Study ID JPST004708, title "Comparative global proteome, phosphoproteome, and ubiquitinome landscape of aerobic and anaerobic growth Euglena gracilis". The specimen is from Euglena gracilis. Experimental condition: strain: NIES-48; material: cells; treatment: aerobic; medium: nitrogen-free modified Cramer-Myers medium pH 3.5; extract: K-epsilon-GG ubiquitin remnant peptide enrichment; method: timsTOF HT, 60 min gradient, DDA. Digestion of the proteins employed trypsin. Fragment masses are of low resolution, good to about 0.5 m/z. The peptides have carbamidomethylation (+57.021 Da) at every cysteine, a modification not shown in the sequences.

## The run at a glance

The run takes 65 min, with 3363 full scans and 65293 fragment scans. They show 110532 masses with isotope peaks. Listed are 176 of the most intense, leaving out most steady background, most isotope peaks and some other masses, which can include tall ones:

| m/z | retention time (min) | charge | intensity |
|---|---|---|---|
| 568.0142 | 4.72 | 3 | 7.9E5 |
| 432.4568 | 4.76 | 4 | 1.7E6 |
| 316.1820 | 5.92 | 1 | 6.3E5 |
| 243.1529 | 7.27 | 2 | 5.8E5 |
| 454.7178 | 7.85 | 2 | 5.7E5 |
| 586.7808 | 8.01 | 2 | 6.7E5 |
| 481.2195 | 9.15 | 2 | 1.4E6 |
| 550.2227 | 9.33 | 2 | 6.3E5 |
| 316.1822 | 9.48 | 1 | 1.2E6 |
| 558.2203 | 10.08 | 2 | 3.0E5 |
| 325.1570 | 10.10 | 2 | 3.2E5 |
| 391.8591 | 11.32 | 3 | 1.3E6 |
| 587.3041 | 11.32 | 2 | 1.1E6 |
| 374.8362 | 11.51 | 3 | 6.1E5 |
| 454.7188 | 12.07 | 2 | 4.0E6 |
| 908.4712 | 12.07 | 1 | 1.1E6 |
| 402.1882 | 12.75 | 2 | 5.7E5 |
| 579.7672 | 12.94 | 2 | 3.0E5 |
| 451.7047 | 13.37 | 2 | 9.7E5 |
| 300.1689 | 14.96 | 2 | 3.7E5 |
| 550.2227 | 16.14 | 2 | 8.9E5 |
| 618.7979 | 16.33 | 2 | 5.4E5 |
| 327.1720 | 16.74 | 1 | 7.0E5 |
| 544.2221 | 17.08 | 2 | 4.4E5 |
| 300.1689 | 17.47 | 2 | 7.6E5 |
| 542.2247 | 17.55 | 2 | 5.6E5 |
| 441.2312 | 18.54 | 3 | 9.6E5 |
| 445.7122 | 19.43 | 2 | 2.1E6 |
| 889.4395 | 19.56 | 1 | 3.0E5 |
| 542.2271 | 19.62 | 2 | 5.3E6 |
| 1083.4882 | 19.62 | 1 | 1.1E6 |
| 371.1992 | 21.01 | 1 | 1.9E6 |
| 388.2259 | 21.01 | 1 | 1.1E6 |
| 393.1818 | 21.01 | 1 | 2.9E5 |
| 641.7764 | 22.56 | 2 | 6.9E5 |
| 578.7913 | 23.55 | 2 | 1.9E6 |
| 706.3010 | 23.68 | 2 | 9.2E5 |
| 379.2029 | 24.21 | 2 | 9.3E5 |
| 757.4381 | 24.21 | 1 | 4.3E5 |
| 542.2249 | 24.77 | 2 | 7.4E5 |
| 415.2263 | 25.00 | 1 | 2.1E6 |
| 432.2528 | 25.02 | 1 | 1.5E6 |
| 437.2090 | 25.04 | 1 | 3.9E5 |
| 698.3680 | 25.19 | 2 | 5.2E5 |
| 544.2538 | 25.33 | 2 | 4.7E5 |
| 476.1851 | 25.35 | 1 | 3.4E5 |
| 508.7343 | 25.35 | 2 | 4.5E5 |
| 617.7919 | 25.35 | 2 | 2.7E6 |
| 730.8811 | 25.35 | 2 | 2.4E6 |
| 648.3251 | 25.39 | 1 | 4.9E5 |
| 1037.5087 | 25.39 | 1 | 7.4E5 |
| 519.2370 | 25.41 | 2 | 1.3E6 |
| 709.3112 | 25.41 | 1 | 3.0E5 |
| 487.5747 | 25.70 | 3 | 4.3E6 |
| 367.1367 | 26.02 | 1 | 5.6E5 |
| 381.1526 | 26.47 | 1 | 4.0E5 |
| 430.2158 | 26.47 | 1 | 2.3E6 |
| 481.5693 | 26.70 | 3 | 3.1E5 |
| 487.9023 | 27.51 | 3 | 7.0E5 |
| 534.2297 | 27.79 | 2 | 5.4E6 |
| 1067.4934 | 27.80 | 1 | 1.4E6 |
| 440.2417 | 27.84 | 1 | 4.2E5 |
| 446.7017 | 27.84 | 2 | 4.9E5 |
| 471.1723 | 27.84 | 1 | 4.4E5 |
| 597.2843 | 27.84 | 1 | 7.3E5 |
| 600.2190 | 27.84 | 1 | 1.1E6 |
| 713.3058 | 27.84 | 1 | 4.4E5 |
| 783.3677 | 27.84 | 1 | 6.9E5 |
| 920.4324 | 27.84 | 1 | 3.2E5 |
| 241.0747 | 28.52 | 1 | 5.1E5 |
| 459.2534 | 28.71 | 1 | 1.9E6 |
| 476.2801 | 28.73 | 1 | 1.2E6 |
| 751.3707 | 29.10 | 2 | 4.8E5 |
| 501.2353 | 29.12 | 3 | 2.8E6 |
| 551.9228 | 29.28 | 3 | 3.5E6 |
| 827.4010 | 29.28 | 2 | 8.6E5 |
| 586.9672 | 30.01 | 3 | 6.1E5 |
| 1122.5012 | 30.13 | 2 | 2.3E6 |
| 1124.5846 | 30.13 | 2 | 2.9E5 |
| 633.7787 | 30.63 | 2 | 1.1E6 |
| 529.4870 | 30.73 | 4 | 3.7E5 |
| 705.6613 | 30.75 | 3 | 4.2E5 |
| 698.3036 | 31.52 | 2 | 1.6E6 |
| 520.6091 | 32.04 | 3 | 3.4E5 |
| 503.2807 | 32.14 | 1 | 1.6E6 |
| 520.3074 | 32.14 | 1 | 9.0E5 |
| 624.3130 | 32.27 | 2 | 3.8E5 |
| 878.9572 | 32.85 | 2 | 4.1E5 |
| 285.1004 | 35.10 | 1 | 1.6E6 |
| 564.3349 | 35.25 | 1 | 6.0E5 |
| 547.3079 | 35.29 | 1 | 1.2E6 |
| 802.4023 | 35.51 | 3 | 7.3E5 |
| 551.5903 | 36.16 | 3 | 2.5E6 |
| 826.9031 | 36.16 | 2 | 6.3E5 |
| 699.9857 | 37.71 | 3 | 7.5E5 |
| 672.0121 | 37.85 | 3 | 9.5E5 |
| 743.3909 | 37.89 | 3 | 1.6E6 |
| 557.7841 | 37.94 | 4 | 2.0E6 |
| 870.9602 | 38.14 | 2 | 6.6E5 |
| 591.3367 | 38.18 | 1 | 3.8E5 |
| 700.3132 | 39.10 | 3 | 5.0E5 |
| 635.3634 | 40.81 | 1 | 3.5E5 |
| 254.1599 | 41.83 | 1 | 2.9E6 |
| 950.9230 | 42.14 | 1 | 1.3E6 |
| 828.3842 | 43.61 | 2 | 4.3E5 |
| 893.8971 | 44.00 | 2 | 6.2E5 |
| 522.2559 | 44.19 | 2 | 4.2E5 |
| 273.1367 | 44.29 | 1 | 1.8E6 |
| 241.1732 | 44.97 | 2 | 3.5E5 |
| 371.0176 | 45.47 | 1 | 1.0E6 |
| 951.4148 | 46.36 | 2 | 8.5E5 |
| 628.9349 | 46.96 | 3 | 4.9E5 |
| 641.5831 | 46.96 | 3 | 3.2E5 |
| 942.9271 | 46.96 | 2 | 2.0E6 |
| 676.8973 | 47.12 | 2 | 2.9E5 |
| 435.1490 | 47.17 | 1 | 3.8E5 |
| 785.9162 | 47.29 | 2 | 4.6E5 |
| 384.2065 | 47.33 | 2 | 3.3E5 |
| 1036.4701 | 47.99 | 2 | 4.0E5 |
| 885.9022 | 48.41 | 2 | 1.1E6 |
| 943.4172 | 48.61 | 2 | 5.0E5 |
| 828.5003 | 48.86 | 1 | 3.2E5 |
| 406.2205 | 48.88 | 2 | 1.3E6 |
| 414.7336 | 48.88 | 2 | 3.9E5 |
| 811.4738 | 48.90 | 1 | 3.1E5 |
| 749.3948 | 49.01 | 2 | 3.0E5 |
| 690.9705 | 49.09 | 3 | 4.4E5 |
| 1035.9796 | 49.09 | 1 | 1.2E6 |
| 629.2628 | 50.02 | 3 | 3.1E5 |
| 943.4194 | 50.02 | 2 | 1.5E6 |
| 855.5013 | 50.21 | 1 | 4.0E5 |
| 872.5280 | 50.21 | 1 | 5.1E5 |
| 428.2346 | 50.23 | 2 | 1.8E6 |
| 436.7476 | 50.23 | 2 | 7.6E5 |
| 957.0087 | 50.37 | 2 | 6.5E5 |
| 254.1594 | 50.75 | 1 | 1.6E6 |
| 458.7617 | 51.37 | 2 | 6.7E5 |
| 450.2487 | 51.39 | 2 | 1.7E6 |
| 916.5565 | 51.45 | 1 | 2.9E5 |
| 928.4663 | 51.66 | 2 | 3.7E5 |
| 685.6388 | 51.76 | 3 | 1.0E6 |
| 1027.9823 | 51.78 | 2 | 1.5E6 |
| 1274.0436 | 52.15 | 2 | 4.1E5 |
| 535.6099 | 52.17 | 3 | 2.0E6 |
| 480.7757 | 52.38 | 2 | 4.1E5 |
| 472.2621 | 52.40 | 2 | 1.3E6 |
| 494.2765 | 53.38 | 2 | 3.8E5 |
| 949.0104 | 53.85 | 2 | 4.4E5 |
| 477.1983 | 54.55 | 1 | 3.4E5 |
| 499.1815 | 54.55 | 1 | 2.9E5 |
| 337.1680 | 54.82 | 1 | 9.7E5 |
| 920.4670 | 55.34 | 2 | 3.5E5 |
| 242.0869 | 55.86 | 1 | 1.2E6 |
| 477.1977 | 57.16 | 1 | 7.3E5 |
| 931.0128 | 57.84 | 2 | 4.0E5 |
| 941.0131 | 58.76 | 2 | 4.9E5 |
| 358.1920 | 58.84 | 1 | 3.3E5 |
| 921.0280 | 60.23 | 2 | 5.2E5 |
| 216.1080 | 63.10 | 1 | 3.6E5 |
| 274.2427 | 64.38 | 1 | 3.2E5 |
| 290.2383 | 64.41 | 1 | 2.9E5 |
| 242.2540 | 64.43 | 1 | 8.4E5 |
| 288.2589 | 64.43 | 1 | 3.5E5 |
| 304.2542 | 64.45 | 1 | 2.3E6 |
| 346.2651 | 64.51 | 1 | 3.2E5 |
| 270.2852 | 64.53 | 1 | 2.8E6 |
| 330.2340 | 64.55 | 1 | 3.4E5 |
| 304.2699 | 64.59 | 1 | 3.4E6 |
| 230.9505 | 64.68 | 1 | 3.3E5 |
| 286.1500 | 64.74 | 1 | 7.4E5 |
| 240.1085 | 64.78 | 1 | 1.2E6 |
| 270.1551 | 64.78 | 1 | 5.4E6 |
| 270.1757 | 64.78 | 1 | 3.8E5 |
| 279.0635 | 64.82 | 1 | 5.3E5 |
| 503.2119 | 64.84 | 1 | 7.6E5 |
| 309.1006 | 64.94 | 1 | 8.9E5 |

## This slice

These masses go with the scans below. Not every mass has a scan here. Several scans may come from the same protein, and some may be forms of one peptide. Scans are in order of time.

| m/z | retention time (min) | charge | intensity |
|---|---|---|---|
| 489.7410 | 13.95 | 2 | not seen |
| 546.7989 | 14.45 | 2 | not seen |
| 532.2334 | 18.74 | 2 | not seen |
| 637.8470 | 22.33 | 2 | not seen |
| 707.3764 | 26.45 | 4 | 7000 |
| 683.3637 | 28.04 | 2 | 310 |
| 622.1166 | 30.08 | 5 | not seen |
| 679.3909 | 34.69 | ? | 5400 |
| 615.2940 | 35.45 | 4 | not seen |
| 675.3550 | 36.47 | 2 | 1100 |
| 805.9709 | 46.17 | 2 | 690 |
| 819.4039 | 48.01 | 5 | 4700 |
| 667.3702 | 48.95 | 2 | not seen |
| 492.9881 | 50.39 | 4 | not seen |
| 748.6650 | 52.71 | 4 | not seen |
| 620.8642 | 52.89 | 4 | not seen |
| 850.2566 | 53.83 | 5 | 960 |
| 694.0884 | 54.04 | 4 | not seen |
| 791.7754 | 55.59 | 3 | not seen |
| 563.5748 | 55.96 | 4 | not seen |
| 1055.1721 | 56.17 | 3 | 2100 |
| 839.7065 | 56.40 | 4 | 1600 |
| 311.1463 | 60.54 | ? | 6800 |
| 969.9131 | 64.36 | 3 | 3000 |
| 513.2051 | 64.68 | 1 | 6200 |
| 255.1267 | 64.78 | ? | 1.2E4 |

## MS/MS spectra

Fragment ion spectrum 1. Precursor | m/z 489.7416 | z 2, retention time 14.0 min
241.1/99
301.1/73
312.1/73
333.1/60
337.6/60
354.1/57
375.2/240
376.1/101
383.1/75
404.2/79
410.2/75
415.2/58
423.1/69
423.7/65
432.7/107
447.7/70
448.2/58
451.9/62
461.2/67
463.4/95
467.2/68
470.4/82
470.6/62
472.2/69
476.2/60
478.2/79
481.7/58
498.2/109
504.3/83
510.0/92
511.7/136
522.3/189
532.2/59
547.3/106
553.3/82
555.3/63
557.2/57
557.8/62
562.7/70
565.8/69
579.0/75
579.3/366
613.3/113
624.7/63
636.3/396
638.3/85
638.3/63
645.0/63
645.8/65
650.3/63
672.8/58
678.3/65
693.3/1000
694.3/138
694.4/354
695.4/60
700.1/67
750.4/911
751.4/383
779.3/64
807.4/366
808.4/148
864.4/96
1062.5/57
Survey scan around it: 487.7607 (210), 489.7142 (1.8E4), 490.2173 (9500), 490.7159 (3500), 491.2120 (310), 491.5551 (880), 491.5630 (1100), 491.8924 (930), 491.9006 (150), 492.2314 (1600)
Fragment ions:
y3 +LSR 375.2
y4 +F 522.3
y5 +G 579.3
y6 +G 636.3
y7 +G 693.3
y8 +G 750.4
y9 +G 807.4
y9(2+) 404.2
y10 +G 864.4
y10(2+) 432.7
y11(2+) +G 461.2
y4-H2O 504.3
y7 M+1 694.3
y8 M+1 751.4
y9 M+1 808.4
What it could be: {"GGGGGGGGFLSR": "99%"}
Protein: Probable eukaryotic initiation factor 4A (DDX3B, A0AA51UAL8, Euglena gracilis)

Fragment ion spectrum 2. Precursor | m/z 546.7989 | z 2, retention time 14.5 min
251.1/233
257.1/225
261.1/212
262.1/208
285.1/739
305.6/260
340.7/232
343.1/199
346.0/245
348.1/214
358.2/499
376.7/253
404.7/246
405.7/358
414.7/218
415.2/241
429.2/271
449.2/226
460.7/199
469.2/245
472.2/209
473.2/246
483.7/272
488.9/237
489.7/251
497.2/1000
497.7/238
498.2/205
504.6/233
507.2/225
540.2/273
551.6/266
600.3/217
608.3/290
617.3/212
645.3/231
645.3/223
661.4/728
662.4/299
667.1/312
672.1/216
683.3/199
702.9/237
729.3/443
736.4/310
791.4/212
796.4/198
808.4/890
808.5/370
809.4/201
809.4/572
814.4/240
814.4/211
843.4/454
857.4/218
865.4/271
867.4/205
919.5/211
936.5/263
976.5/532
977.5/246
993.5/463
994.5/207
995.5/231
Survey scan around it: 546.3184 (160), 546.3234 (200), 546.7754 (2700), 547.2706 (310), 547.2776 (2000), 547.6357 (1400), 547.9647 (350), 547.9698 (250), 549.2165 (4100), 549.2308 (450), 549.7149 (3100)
Fragment ions:
y2 +NK 261.1
y3 +P 358.2
y5 +FR 661.4
y6 +F 808.4
y7 +Q 936.5
y8 +G 993.5
y8(2+) 497.2
b3 +VGQ 285.1
y6-NH3 791.4
y7-NH3 919.5
b4-NH3 415.2
b7-H2O 814.4
a3 257.1
y5 M+1 662.4
y8 M+1 994.5
What it could be: {"VGQFFRPNK": "99%"}
Protein: Ubiquinol-cytochrome-c reductase complex core protein I, mitochondrial (P43264, Euglena gracilis)

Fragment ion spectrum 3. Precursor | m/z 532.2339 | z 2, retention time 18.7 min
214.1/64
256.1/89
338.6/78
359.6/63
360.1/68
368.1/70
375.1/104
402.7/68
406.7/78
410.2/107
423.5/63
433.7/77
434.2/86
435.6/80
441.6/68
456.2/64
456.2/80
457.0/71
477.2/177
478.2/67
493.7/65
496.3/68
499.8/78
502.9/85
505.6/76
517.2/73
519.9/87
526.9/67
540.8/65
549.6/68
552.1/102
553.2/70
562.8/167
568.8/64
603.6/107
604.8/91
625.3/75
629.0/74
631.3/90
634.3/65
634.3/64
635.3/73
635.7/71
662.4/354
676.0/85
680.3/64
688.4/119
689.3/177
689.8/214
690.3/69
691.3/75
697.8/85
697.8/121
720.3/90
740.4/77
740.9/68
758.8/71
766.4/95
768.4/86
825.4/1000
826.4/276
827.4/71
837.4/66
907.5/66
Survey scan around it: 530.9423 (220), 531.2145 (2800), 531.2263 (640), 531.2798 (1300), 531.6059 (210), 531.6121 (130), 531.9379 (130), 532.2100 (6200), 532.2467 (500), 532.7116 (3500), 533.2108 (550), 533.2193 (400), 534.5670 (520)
Fragment ions: -
What it could be: none found

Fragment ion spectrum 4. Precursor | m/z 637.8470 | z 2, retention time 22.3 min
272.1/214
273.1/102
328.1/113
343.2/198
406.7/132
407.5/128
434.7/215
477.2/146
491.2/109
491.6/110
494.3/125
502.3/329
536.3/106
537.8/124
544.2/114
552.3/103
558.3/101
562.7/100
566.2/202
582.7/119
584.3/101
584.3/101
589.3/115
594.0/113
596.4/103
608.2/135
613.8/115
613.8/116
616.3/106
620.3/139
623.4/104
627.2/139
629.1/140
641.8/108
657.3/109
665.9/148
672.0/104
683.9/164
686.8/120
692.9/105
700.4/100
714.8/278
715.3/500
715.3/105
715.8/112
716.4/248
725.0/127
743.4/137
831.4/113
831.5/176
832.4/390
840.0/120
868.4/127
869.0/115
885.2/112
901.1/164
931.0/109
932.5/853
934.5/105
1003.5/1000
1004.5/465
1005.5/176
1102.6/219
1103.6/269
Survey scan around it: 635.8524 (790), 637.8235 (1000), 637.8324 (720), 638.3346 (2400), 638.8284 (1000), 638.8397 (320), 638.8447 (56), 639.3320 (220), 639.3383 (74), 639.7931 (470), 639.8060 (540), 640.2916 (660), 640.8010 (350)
Fragment ions:
y4 502.3
y6 +TI 716.4
y7 +D 831.5
y8 +T 932.5
y9 +A 1003.5
y10 +V 1102.6
b3 +TAV 272.1
b4 +A 343.2
b9-H2O 868.4
precursor-H2O(2+) 629.1
y9 M+1 1004.5
What it could be: {"TAVATDTILNQK": "99%"}
Protein: ATP synthase subunit alpha, chloroplastic (atpA, P30392, Euglena gracilis)

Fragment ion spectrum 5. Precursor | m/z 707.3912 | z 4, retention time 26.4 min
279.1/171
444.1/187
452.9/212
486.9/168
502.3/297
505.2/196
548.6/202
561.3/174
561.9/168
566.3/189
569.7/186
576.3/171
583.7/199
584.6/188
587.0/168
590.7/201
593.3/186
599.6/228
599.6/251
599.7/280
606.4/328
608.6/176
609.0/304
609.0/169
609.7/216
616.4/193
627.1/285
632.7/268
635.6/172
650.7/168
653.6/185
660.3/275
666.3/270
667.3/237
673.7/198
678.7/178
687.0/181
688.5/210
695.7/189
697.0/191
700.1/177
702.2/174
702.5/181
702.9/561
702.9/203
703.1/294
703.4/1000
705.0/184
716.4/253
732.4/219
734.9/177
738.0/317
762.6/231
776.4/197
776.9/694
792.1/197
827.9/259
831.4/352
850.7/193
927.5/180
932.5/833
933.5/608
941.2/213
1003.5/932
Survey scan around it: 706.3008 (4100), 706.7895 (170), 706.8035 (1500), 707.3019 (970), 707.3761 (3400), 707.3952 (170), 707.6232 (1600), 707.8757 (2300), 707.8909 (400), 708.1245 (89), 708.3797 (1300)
Compared with scan 4, this peptide measures about 1551.86 Da heavier. Shared peaks include that scan's y4, y6, y7, y8 and y9.
Fragment ions:
y4 502.3
y6 +TI 716.4
y7 +D 831.4
y8 +T 932.5
y9 +A 1003.5
y13(2+) 702.2
b14(2+) 776.9
b15(2+) +T 827.9
b17(3+) +AV 609.0
b21(3+) 738.0
b5-H2O 566.3
precursor-H2O(4+) 702.9
y8 M+1 933.5
What it could be: {"GQRELIIGDRQTGKTAVATDTILNQK": "99%"}
Protein: ATP synthase subunit alpha, chloroplastic (atpA, P30392, Euglena gracilis)

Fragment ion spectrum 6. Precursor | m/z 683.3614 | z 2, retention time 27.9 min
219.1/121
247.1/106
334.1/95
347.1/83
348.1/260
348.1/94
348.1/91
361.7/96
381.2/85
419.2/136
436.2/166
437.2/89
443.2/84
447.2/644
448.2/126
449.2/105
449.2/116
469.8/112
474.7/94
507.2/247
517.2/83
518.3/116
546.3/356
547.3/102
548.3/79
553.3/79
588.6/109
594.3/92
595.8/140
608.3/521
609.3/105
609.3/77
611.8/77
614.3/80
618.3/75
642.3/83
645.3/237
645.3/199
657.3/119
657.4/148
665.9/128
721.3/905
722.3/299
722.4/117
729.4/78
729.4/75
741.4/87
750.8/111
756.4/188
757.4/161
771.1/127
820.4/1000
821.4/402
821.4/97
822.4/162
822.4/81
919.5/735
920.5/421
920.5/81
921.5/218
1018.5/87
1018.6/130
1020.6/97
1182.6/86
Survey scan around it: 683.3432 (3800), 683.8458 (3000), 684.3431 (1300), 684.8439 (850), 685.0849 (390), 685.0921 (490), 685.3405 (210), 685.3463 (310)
Fragment ions:
y3 +M[+15.9949]NR 436.2
y4 +A 507.2
y5 +T 608.3
y6 +L 721.3
y7 +V 820.4
y8 +V 919.5
y9 +V 1018.6
b3 +LSM[+15.9949] 348.1
b4 +V 447.2
b5 +V 546.3
b6 +V 645.3
a4 419.2
a5 518.3
b4 M+1 448.2
b5 M+1 547.3
y5 M+1 609.3
y6 M+1 722.3
y7 M+1 821.4
y8 M+1 920.5
What it could be: {"LSM[+15.9949]VVVLTAM[+15.9949]NR": "99%"}
Protein: Amine oxidase (crtP2, A0A455R3Z4, Euglena gracilis)

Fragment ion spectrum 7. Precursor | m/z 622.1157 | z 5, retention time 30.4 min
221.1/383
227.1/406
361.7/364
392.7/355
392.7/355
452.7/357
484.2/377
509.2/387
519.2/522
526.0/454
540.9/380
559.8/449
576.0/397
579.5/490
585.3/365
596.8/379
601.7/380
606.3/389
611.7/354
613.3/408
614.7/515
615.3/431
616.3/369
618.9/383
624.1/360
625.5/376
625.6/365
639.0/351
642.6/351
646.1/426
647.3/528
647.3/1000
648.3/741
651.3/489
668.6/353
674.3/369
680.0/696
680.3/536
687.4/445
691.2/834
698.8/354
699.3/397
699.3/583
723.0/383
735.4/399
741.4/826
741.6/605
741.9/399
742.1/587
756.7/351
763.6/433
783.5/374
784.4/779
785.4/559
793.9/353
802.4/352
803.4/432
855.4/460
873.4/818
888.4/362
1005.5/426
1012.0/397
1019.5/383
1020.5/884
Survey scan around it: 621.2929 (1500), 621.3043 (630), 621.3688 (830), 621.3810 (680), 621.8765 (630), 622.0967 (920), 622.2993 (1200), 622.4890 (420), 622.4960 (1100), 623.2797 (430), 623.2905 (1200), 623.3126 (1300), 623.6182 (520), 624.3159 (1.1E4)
Fragment ions: -
What it could be: unassigned

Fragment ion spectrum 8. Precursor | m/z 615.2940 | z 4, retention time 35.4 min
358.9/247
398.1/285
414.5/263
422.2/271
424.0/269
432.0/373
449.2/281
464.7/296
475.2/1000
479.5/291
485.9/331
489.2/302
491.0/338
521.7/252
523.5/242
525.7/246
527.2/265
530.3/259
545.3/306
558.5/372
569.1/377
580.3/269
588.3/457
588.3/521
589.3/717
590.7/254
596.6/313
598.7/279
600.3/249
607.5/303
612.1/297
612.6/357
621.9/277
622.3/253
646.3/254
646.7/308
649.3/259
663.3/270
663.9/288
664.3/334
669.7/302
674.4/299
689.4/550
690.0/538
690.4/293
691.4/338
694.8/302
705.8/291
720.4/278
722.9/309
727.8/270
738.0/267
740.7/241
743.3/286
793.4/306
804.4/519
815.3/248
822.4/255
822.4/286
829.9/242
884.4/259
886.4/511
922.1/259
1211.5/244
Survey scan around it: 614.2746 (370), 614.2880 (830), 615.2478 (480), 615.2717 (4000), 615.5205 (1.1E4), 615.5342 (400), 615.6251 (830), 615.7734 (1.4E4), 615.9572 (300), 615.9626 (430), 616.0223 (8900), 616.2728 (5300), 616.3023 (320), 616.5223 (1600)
Fragment ions: -
What it could be: no confident match

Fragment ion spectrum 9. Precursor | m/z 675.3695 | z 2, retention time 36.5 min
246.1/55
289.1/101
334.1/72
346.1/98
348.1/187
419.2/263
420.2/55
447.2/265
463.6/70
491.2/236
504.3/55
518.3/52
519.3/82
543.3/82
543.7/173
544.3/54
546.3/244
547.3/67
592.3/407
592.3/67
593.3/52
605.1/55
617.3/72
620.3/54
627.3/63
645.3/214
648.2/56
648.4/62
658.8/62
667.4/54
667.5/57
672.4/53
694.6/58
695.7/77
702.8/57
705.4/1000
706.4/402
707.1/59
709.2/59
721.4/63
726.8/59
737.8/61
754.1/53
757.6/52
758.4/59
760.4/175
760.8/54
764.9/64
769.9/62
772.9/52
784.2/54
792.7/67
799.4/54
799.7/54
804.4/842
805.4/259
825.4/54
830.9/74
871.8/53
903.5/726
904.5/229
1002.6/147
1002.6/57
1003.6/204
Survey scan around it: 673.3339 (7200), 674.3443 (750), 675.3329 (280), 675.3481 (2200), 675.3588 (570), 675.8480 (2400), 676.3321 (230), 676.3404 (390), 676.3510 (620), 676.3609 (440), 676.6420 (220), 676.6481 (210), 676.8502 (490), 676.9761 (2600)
Relative to scan 6, this peptide measures about 15.98 Da lighter. Shared peaks include that scan's b3, b4, b5 and b6. Moved by the same mass: scan 6's y3 to 420.2, y4 to 491.2, y5 to 592.3, y6 to 705.4, y7 to 804.4.
Fragment ions:
y2 +NR 289.1
y3 +M 420.2
y4 +A 491.2
y5 +T 592.3
y6 +L 705.4
y7 +V 804.4
y8 +V 903.5
y9 +V 1002.6
b3 +LSM[+15.9949] 348.1
b4 +V 447.2
b5 +V 546.3
b6 +V 645.3
b7 +L 758.4
b6-H2O 627.3
a4 419.2
a5 518.3
a6 617.3
b5 M+1 547.3
y6 M+1 706.4
y7 M+1 805.4
y8 M+1 904.5
What it could be: {"LSM[+15.9949]VVVLTAMNR": "99%"}
Protein: Amine oxidase (crtP2, A0A455R3Z4, Euglena gracilis)

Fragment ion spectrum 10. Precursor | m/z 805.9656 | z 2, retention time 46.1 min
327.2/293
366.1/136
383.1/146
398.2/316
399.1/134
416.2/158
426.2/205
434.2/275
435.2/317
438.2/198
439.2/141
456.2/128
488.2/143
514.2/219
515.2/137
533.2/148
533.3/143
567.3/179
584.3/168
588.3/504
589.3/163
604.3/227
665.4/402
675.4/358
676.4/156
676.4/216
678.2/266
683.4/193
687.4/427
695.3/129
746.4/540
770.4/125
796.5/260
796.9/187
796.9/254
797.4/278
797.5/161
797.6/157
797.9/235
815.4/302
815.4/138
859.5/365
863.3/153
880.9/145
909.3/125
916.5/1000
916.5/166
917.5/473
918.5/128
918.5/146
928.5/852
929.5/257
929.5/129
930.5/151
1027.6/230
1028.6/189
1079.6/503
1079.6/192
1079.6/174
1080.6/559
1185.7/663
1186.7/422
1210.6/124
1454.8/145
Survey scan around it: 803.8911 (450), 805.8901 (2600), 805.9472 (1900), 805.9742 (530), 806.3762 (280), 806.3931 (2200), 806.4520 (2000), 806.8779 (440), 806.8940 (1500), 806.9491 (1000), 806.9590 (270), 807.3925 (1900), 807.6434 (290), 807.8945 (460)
Fragment ions:
y4 416.2
y6 +GD 588.3
y7 +V 687.4
y8 +Q 815.4
y9 +L 928.5
y10 +V 1027.6
y12 +GT 1185.7
b3 +IVN 327.2
b4 +V 426.2
b6 +GT 584.3
b7 +V 683.4
b8 +L 796.5
b11 +QVG 1080.6
b6-NH3 567.3
b7-H2O 665.4
y4-H2O or a4 398.2
y10(2+) or y5-NH3 514.2
precursor-H2O(2+) 796.9
y6 M+1 589.3
y9 M+1 929.5
y10 M+1 1028.6
y12 M+1 1186.7
What it could be: {"IVNVGTVLQVGDGIAR": "99%"}
Protein: ATP synthase subunit alpha, chloroplastic (atpA, P30392, Euglena gracilis)

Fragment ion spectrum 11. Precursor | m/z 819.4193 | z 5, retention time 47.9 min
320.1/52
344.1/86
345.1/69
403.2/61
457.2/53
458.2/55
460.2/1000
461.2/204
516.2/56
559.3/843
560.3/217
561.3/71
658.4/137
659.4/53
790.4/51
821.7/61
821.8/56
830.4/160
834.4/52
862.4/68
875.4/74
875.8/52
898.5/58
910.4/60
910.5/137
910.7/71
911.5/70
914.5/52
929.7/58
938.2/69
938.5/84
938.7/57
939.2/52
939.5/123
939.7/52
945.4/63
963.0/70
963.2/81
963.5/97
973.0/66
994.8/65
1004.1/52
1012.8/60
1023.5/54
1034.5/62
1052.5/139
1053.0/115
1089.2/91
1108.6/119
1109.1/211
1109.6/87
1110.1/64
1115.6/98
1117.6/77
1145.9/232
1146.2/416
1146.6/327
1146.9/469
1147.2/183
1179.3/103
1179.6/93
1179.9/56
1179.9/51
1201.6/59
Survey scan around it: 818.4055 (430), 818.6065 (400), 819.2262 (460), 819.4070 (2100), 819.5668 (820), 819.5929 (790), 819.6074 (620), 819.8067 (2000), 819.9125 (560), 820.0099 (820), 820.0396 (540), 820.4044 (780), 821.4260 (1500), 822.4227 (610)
Fragment ions:
y3 +IDR 403.2
y4 +G 460.2
y5 +V 559.3
y6 +V 658.4
y8 +GD 830.4
y9 +D 945.4
y11 +GL 1115.6
y16(2+) 939.5
b3 +DEV 344.1
b4 +L 457.2
b8 898.5
b18(2+) 973.0
b19(2+) +T 1023.5
b21(2+) +GL 1109.1
b22(2+) +W 1201.6
b31(3+) 1146.2
b32(3+) +V 1179.3
y4 M+1 461.2
y5 M+1 560.3
y6 M+1 659.4
What it could be: {"DEVLPPSCRHRVAVEAGATGLWWKYVGLDGDVVGIDR": "90%"}
Protein: Transketolase (A6YAZ6, Euglena gracilis)

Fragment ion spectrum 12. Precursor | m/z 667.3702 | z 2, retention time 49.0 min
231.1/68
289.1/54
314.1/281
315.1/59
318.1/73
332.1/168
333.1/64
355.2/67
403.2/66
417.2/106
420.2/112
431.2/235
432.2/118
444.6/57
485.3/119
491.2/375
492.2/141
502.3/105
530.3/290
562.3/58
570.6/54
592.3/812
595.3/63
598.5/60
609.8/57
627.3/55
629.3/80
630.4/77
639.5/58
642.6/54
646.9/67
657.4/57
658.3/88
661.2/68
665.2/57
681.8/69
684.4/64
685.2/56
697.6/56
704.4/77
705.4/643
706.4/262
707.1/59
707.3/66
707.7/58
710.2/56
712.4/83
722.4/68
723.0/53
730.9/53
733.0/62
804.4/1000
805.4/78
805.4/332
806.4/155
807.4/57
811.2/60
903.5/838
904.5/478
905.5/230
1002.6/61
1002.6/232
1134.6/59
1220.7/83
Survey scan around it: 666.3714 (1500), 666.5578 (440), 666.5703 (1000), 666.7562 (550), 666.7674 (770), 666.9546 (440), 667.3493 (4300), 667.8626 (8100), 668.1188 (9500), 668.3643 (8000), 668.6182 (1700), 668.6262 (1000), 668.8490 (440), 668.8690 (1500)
Against scan 9, this peptide measures about 16.00 Da lighter. The peaks in common include that scan's y2, y3, y4, y5, y6, y7, y8 and y9. Shifted by that mass: scan 9's b3 to 332.1, b4 to 431.2, b5 to 530.3, b6 to 629.3.
Fragment ions:
y2 +NR 289.1
y3 +M 420.2
y4 +A 491.2
y5 +T 592.3
y6 +L 705.4
y7 +V 804.4
y8 +V 903.5
y9 +V 1002.6
y11 +SM 1220.7
b3 +LSM 332.1
b4 +V 431.2
b5 +V 530.3
b6 +V 629.3
b3-H2O 314.1
a5 502.3
precursor-H2O(2+) 658.3
y4 M+1 492.2
y6 M+1 706.4
y7 M+1 805.4
y8 M+1 904.5
What it could be: {"LSMVVVLTAMNR": "99%"}
Protein: Amine oxidase (crtP2, A0A455R3Z4, Euglena gracilis)

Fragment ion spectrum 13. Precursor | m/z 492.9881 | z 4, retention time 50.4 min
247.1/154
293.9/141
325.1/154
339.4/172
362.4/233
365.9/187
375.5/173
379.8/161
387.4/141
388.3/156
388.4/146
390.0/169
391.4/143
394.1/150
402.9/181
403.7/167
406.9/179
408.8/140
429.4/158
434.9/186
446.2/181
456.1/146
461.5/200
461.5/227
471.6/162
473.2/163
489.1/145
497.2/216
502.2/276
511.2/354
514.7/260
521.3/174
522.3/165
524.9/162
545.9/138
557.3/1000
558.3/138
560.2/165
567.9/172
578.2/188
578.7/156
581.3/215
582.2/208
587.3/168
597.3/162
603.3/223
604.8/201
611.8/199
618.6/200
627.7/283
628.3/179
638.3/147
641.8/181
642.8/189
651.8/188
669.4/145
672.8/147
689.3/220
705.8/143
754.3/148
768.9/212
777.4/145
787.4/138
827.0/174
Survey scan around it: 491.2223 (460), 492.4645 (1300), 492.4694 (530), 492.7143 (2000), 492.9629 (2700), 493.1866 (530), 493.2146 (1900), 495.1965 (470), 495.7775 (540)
Fragment ions: -
What it could be: unidentified

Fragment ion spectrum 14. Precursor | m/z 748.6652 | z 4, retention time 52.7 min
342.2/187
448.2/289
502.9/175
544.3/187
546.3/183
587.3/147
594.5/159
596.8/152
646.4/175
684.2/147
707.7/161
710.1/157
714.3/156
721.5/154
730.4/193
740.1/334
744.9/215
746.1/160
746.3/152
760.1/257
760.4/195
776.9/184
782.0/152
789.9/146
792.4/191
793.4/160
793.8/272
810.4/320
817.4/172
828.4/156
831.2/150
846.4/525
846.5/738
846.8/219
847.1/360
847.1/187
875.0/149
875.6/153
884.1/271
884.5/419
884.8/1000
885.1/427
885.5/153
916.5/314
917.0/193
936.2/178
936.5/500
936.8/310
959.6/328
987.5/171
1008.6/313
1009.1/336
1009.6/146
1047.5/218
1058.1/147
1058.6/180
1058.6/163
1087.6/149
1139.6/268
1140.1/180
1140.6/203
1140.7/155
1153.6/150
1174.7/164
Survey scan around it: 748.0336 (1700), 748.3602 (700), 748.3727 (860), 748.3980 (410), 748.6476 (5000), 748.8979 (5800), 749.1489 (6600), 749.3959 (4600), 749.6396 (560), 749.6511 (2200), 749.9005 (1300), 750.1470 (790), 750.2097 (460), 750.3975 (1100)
Fragment ions:
y5 646.4
y7 +VT 846.5
y8 +I 959.6
y9 +Q 1087.6
y10 +S 1174.7
y17(2+) 916.5
y19(2+) +AI 1009.1
y20(2+) +V 1058.6
y21(2+) +Y 1139.6
y24(3+) +ICV 884.5
y26(3+) +GV 936.5
b4 342.2
b7 +ICV 714.3
b10 +YVA 1047.5
y6-NH3 730.4
y14(2+) or y21(3+) 760.1
What it could be: {"GQGVICVYVAIGQKASSVSQIVTTLEKR": "99%"}
Protein: ATP synthase subunit alpha, chloroplastic (atpA, P30392, Euglena gracilis)

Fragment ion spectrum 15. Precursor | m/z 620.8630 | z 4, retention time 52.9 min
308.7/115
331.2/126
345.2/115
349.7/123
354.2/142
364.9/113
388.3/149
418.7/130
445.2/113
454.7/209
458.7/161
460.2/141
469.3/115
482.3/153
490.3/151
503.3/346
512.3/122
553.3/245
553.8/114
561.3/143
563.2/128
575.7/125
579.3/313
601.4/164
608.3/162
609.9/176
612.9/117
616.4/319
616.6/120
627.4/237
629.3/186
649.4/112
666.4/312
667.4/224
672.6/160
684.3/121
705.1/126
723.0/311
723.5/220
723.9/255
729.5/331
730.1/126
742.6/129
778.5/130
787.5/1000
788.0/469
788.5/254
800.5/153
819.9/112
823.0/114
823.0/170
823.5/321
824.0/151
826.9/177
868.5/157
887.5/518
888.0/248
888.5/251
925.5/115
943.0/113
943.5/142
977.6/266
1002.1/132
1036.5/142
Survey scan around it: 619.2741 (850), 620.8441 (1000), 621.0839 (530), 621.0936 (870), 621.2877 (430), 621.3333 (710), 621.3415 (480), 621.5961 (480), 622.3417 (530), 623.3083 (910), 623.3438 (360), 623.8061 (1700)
Fragment ions:
y3 +LKK 388.3
y4 +D 503.3
y5 +I 616.4
y6 +I 729.5
y8 +FT 977.6
y10(2+) +LK 609.9
y11(2+) +L 666.4
y12(2+) +L 723.0
y13(2+) +E 787.5
y14(2+) +A 823.5
y15(2+) +E 887.5
y17(2+) +TQ 1002.1
b3 +TKT 331.2
b5 +FT 579.3
b6(2+) +Q 354.2
b7(2+) +E 418.7
b9 +AE 1036.5
b10(2+) +L 575.7
b4-H2O 460.2
b5-H2O 561.3
What it could be: {"TKTFTQEAELLLKFTIIDLKK": "99%"}
Protein: ATP synthase subunit alpha, chloroplastic (atpA, P30392, Euglena gracilis)

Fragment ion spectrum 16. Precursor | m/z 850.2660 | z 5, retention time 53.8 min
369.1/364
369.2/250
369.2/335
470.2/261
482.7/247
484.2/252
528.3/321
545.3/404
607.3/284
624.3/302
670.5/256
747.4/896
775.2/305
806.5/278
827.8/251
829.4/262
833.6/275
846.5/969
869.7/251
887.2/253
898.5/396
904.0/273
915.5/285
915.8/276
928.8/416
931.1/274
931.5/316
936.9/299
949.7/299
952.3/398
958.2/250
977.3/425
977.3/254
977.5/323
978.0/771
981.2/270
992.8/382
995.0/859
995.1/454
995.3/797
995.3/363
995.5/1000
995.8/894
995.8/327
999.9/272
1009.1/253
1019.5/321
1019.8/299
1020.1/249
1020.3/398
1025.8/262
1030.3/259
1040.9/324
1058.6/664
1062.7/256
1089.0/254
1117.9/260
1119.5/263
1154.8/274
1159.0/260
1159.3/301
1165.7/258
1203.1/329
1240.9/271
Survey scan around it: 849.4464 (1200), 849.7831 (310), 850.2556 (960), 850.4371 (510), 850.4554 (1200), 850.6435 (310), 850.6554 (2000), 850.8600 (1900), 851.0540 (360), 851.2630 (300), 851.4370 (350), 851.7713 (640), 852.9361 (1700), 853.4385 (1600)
Fragment ions:
y4 545.3
y6 +TT 747.4
y7 +V 846.5
y29(3+) 1040.9
y32(3+) +LNQ 1159.3
y7-NH3 829.4
What it could be: {"TAVATDTILNQKGQGVICVYVAIGQKASSVSQIVTTLEKR": "60%"}
Protein: ATP synthase subunit alpha, chloroplastic (atpA, P30392, Euglena gracilis), if the peptide is right

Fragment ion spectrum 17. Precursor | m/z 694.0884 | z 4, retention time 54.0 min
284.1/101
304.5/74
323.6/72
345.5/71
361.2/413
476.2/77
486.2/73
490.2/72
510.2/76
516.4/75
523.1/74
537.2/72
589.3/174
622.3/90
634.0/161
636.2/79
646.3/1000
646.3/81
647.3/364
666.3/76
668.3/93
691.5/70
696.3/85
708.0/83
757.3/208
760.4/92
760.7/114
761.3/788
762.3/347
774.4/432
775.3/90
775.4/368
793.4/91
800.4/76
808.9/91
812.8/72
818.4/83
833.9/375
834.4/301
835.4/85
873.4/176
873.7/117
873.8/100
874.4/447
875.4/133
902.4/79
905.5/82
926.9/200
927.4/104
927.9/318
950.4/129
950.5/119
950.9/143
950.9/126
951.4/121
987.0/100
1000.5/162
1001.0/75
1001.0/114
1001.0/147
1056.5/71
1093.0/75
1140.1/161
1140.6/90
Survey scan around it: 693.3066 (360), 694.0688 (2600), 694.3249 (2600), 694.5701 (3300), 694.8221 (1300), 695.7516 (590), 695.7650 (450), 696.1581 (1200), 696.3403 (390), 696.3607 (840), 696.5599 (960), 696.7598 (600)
Fragment ions:
y2 +WR 361.2
y3 +D 476.2
y4 +L 589.3
y5 +G 646.3
y5(2+) 323.6
y6 +Q 774.4
y12(2+) 808.9
y13(2+) +W 902.4
y14(2+) +P 950.9
y18(2+) 1140.1
y21(3+) +DSH 873.4
b8 761.3
b9 +L 874.4
b10(2+) +P 486.2
b13(2+) +WPH 696.3
b15(2+) +FQ 833.9
b16(2+) +W 926.9
b17(2+) +F 1000.5
b19(2+) +QG 1093.0
y6-NH3 757.3
b20-H2O(2+) 1140.6
y11(2+) or y18(3+) 760.4
b8 M+1 762.3
y6 M+1 775.3
b9 M+1 875.4
What it could be: {"GVDSHPPALPWPHFQWFQGLDWR": "99%"}
Protein: Cytochrome c1, heme protein (P20114, Euglena gracilis)

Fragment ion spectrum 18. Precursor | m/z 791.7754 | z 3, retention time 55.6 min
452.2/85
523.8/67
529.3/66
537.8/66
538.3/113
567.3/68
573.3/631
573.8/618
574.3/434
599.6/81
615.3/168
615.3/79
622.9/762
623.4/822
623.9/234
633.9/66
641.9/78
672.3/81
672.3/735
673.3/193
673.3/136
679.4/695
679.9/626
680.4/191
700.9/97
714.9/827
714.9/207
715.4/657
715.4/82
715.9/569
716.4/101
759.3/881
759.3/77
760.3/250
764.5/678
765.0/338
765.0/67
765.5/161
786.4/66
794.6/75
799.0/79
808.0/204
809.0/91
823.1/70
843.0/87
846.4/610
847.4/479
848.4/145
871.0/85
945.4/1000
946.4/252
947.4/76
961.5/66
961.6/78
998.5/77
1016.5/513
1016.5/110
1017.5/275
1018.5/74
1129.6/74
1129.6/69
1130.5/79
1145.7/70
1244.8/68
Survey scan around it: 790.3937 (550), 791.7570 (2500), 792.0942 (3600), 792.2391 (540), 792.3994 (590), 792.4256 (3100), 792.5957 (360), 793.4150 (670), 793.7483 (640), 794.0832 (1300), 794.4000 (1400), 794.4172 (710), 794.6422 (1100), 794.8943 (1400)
Fragment ions:
y3 +YNR 452.2
y4 +Y 615.3
y5 +G 672.3
y6 +S 759.3
y7 +S 846.4
y8 +V 945.4
y9 +A 1016.5
y10 +I 1129.6
y21(2+) 1130.5
b10(2+) 538.3
b11 +A 1145.7
b11(2+) 573.3
b12 +V 1244.8
b12(2+) 623.4
b13(2+) +I 679.4
b14(2+) +A 714.9
b15(2+) +V 764.5
b16(2+) +S 808.0
y9-H2O 998.5
b16-H2O(2+) 799.0
b18-H2O(2+) 871.0
b17-NH3(2+) or b17-H2O(2+) 843.0
y5 M+1 673.3
y8 M+1 946.4
What it could be: {"LLGYKTIATLAVIAVSSGYYNR": "99%"}
Protein: Cytochrome c1, heme protein (P20114, Euglena gracilis)

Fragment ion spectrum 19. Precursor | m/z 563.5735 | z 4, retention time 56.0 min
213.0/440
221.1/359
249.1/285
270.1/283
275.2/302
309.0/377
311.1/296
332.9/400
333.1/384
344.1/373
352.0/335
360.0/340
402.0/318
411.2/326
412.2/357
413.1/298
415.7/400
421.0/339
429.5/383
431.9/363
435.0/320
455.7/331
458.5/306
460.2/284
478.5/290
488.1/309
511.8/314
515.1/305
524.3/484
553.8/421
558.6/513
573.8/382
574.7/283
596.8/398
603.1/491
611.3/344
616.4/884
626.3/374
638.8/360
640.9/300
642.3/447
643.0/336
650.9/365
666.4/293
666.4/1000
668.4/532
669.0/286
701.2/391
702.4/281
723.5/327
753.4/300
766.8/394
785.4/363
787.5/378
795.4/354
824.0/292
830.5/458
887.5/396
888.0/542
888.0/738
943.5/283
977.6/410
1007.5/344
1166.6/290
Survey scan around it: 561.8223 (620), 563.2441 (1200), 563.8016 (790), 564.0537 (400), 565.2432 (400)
Against scan 15, the neutral mass is about 229.16 Da lighter. Recurring here: scan 15's y5, y8, y11(2+), y12(2+) and y13(2+).
Fragment ions:
y2 +KK 275.2
y5 +IDL 616.4
y7 +TI 830.5
y8 +F 977.6
y9(2+) +K 553.8
y11(2+) +LL 666.4
y12(2+) +L 723.5
y13(2+) +E 787.5
y15(2+) +EA 888.0
b2 +TF 249.1
b4 +TQ 478.5
b10(2+) 573.8
b4-H2O 460.2
a2 221.1
What it could be: {"TFTQEAELLLKFTIIDLKK": "99%"}
Protein: ATP synthase subunit alpha, chloroplastic (atpA, P30392, Euglena gracilis)

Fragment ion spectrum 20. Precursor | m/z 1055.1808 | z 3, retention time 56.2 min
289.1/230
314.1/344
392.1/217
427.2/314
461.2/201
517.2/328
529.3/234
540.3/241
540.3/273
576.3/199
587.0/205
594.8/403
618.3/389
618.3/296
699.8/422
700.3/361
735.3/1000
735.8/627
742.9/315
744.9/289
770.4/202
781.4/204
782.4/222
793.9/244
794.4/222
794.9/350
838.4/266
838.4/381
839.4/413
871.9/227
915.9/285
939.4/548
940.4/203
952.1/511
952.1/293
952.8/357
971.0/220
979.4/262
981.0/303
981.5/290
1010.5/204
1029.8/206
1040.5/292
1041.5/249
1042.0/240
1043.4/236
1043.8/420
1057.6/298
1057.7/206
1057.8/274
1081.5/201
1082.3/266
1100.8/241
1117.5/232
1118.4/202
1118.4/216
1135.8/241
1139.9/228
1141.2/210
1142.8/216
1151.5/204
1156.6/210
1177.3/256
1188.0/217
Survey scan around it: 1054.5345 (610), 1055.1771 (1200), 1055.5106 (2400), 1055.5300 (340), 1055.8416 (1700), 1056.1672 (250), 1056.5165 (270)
Fragment ions:
y3 +GGR 289.1
y5 +EV 517.2
y6 +T 618.3
y7 +Y 781.4
y8 +G 838.4
y9 +T 939.4
y10 +T 1040.5
y15(2+) 839.4
y22(2+) 1117.5
b3 +NQA 314.1
b4 +L 427.2
b5 +I 540.3
b15(2+) 744.9
b16(2+) +V 793.9
b19(2+) +LNF 981.0
b15-H2O(2+) 735.3
y9 M+1 940.4
What it could be: {"NQALIQM[+15.9949]DSVAAASAVLNFYTTGYTEVGGR": "90%"}
Protein: Polypyrimidine tract-binding protein 1/2 (PTBP-F, A0AA51YEB0, Euglena gracilis)

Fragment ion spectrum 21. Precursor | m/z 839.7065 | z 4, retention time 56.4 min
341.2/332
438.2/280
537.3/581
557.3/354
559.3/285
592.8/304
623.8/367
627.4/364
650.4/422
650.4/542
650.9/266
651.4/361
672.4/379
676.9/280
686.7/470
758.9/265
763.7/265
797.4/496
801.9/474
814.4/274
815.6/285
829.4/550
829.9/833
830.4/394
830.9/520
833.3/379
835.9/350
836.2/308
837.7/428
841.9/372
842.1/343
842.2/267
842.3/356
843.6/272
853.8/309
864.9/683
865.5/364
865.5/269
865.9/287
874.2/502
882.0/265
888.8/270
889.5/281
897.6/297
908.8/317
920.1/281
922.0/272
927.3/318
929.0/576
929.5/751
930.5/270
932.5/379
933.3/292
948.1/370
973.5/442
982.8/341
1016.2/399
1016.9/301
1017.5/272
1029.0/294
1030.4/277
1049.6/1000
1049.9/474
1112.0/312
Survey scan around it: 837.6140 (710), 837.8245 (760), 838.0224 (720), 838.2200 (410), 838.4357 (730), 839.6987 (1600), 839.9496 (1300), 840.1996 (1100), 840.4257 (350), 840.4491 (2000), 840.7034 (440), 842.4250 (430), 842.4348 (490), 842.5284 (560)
Fragment ions:
y5 557.3
y8 +M[+15.9949]DI 932.5
y15(2+) 829.9
y16(2+) +A 864.9
y17(2+) +Q 929.5
y19(2+) +AE 1029.0
y29(3+) 1049.6
b4 438.2
b5 +V 537.3
b6 +L 650.4
b12(2+) 650.9
b15(2+) +AEQ 814.4
y17-H2O(2+) 920.1
What it could be: {"PLVQVLKISSFSAEQAGEILEIAM[+15.9949]DIKANPK": "90%"}
Protein: ornithine carbamoyltransferase (A0A142D9X7, Euglena gracilis)

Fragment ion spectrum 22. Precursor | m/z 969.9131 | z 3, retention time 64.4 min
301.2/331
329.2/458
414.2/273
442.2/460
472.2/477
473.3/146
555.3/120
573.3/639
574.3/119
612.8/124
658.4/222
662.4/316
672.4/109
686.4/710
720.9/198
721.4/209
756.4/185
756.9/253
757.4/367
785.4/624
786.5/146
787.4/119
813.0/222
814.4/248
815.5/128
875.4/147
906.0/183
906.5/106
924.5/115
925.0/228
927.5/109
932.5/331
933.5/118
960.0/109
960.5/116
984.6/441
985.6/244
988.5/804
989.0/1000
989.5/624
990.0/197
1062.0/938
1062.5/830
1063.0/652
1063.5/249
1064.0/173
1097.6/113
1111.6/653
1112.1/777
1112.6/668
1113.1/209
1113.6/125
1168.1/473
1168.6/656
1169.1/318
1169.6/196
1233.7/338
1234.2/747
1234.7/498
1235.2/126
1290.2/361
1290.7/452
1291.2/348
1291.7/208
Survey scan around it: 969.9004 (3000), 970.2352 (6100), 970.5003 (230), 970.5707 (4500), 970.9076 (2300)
Fragment ions:
y4 472.2
y6 +TL 686.4
y7 +A 757.4
y8 +G 814.4
y9 +I 927.5
y10 +G 984.6
y11 +L 1097.6
b14(2+) 721.4
b15(2+) +A 756.9
b16(2+) +I 813.0
b17(2+) +W 906.0
b22(2+) 1112.1
y4 M+1 473.3
y8 M+1 815.5
y10 M+1 985.6
What it could be: {"RPVATSVFLLGTVVAIWLGIGATLPIDK": "85%"}
Protein: Cytochrome b6-f complex subunit 4, chloroplastic (petD, Q84TU6, Euglena gracilis)

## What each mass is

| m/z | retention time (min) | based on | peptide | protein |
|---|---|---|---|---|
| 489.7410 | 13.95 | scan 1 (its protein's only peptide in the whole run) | GGGGGGGGFLSR | DDX3B (rests on one peptide) |
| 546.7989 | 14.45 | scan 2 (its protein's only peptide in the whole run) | VGQFFRPNK | Ubiquinol-cytochrome-c reductase complex core protein I, mitochondrial (P43264) (rests on one peptide) |
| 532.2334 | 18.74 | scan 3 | unknown | - |
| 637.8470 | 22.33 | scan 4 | TAVATDTILNQK | atpA |
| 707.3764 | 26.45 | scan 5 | GQRELIIGDRQTGKTAVATDTILNQK | atpA |
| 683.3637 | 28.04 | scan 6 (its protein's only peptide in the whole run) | LSM[+15.9949]VVVLTAM[+15.9949]NR | crtP2 (rests on one peptide) |
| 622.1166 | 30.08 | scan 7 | unknown | - |
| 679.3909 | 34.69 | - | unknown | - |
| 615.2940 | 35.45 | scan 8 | unknown | - |
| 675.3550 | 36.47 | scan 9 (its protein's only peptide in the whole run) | LSM[+15.9949]VVVLTAMNR | crtP2 (rests on one peptide) |
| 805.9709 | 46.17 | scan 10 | IVNVGTVLQVGDGIAR | atpA |
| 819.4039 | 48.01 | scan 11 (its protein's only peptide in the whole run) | DEVLPPSCRHRVAVEAGATGLWWKYVGLDGDVVGIDR | Transketolase (A6YAZ6) (rests on one peptide) |
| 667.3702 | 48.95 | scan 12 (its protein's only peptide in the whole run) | LSMVVVLTAMNR | crtP2 (rests on one peptide) |
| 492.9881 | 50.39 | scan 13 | unknown | - |
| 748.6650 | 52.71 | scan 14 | GQGVICVYVAIGQKASSVSQIVTTLEKR | atpA |
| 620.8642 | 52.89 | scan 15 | TKTFTQEAELLLKFTIIDLKK | atpA |
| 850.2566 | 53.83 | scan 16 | TAVATDTILNQKGQGVICVYVAIGQKASSVSQIVTTLEKR (uncertain) | atpA, if the peptide is right |
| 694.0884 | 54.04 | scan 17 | GVDSHPPALPWPHFQWFQGLDWR | Cytochrome c1, heme protein (P20114) |
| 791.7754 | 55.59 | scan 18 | LLGYKTIATLAVIAVSSGYYNR | Cytochrome c1, heme protein (P20114) |
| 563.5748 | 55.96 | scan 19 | TFTQEAELLLKFTIIDLKK | atpA |
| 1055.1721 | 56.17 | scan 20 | NQALIQM[+15.9949]DSVAAASAVLNFYTTGYTEVGGR | PTBP-F |
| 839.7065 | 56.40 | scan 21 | PLVQVLKISSFSAEQAGEILEIAM[+15.9949]DIKANPK | ornithine carbamoyltransferase (A0A142D9X7) |
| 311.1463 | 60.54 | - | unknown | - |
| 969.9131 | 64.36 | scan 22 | RPVATSVFLLGTVVAIWLGIGATLPIDK | petD |
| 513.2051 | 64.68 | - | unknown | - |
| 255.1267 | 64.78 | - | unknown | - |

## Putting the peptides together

- Scans 4, 5, 10, 14, 15 and 19: 6 peptides of ATP synthase subunit alpha, chloroplastic (atpA, P30392, Euglena gracilis). These scans cover residues 26-41, 163-216 and 479-499 of its 506 residues. Scan 16 may belong here too.
- Scans 17 and 18: 2 peptides of Cytochrome c1, heme protein (P20114, Euglena gracilis). These scans cover residues 1-23 and 202-223 of its 243 residues.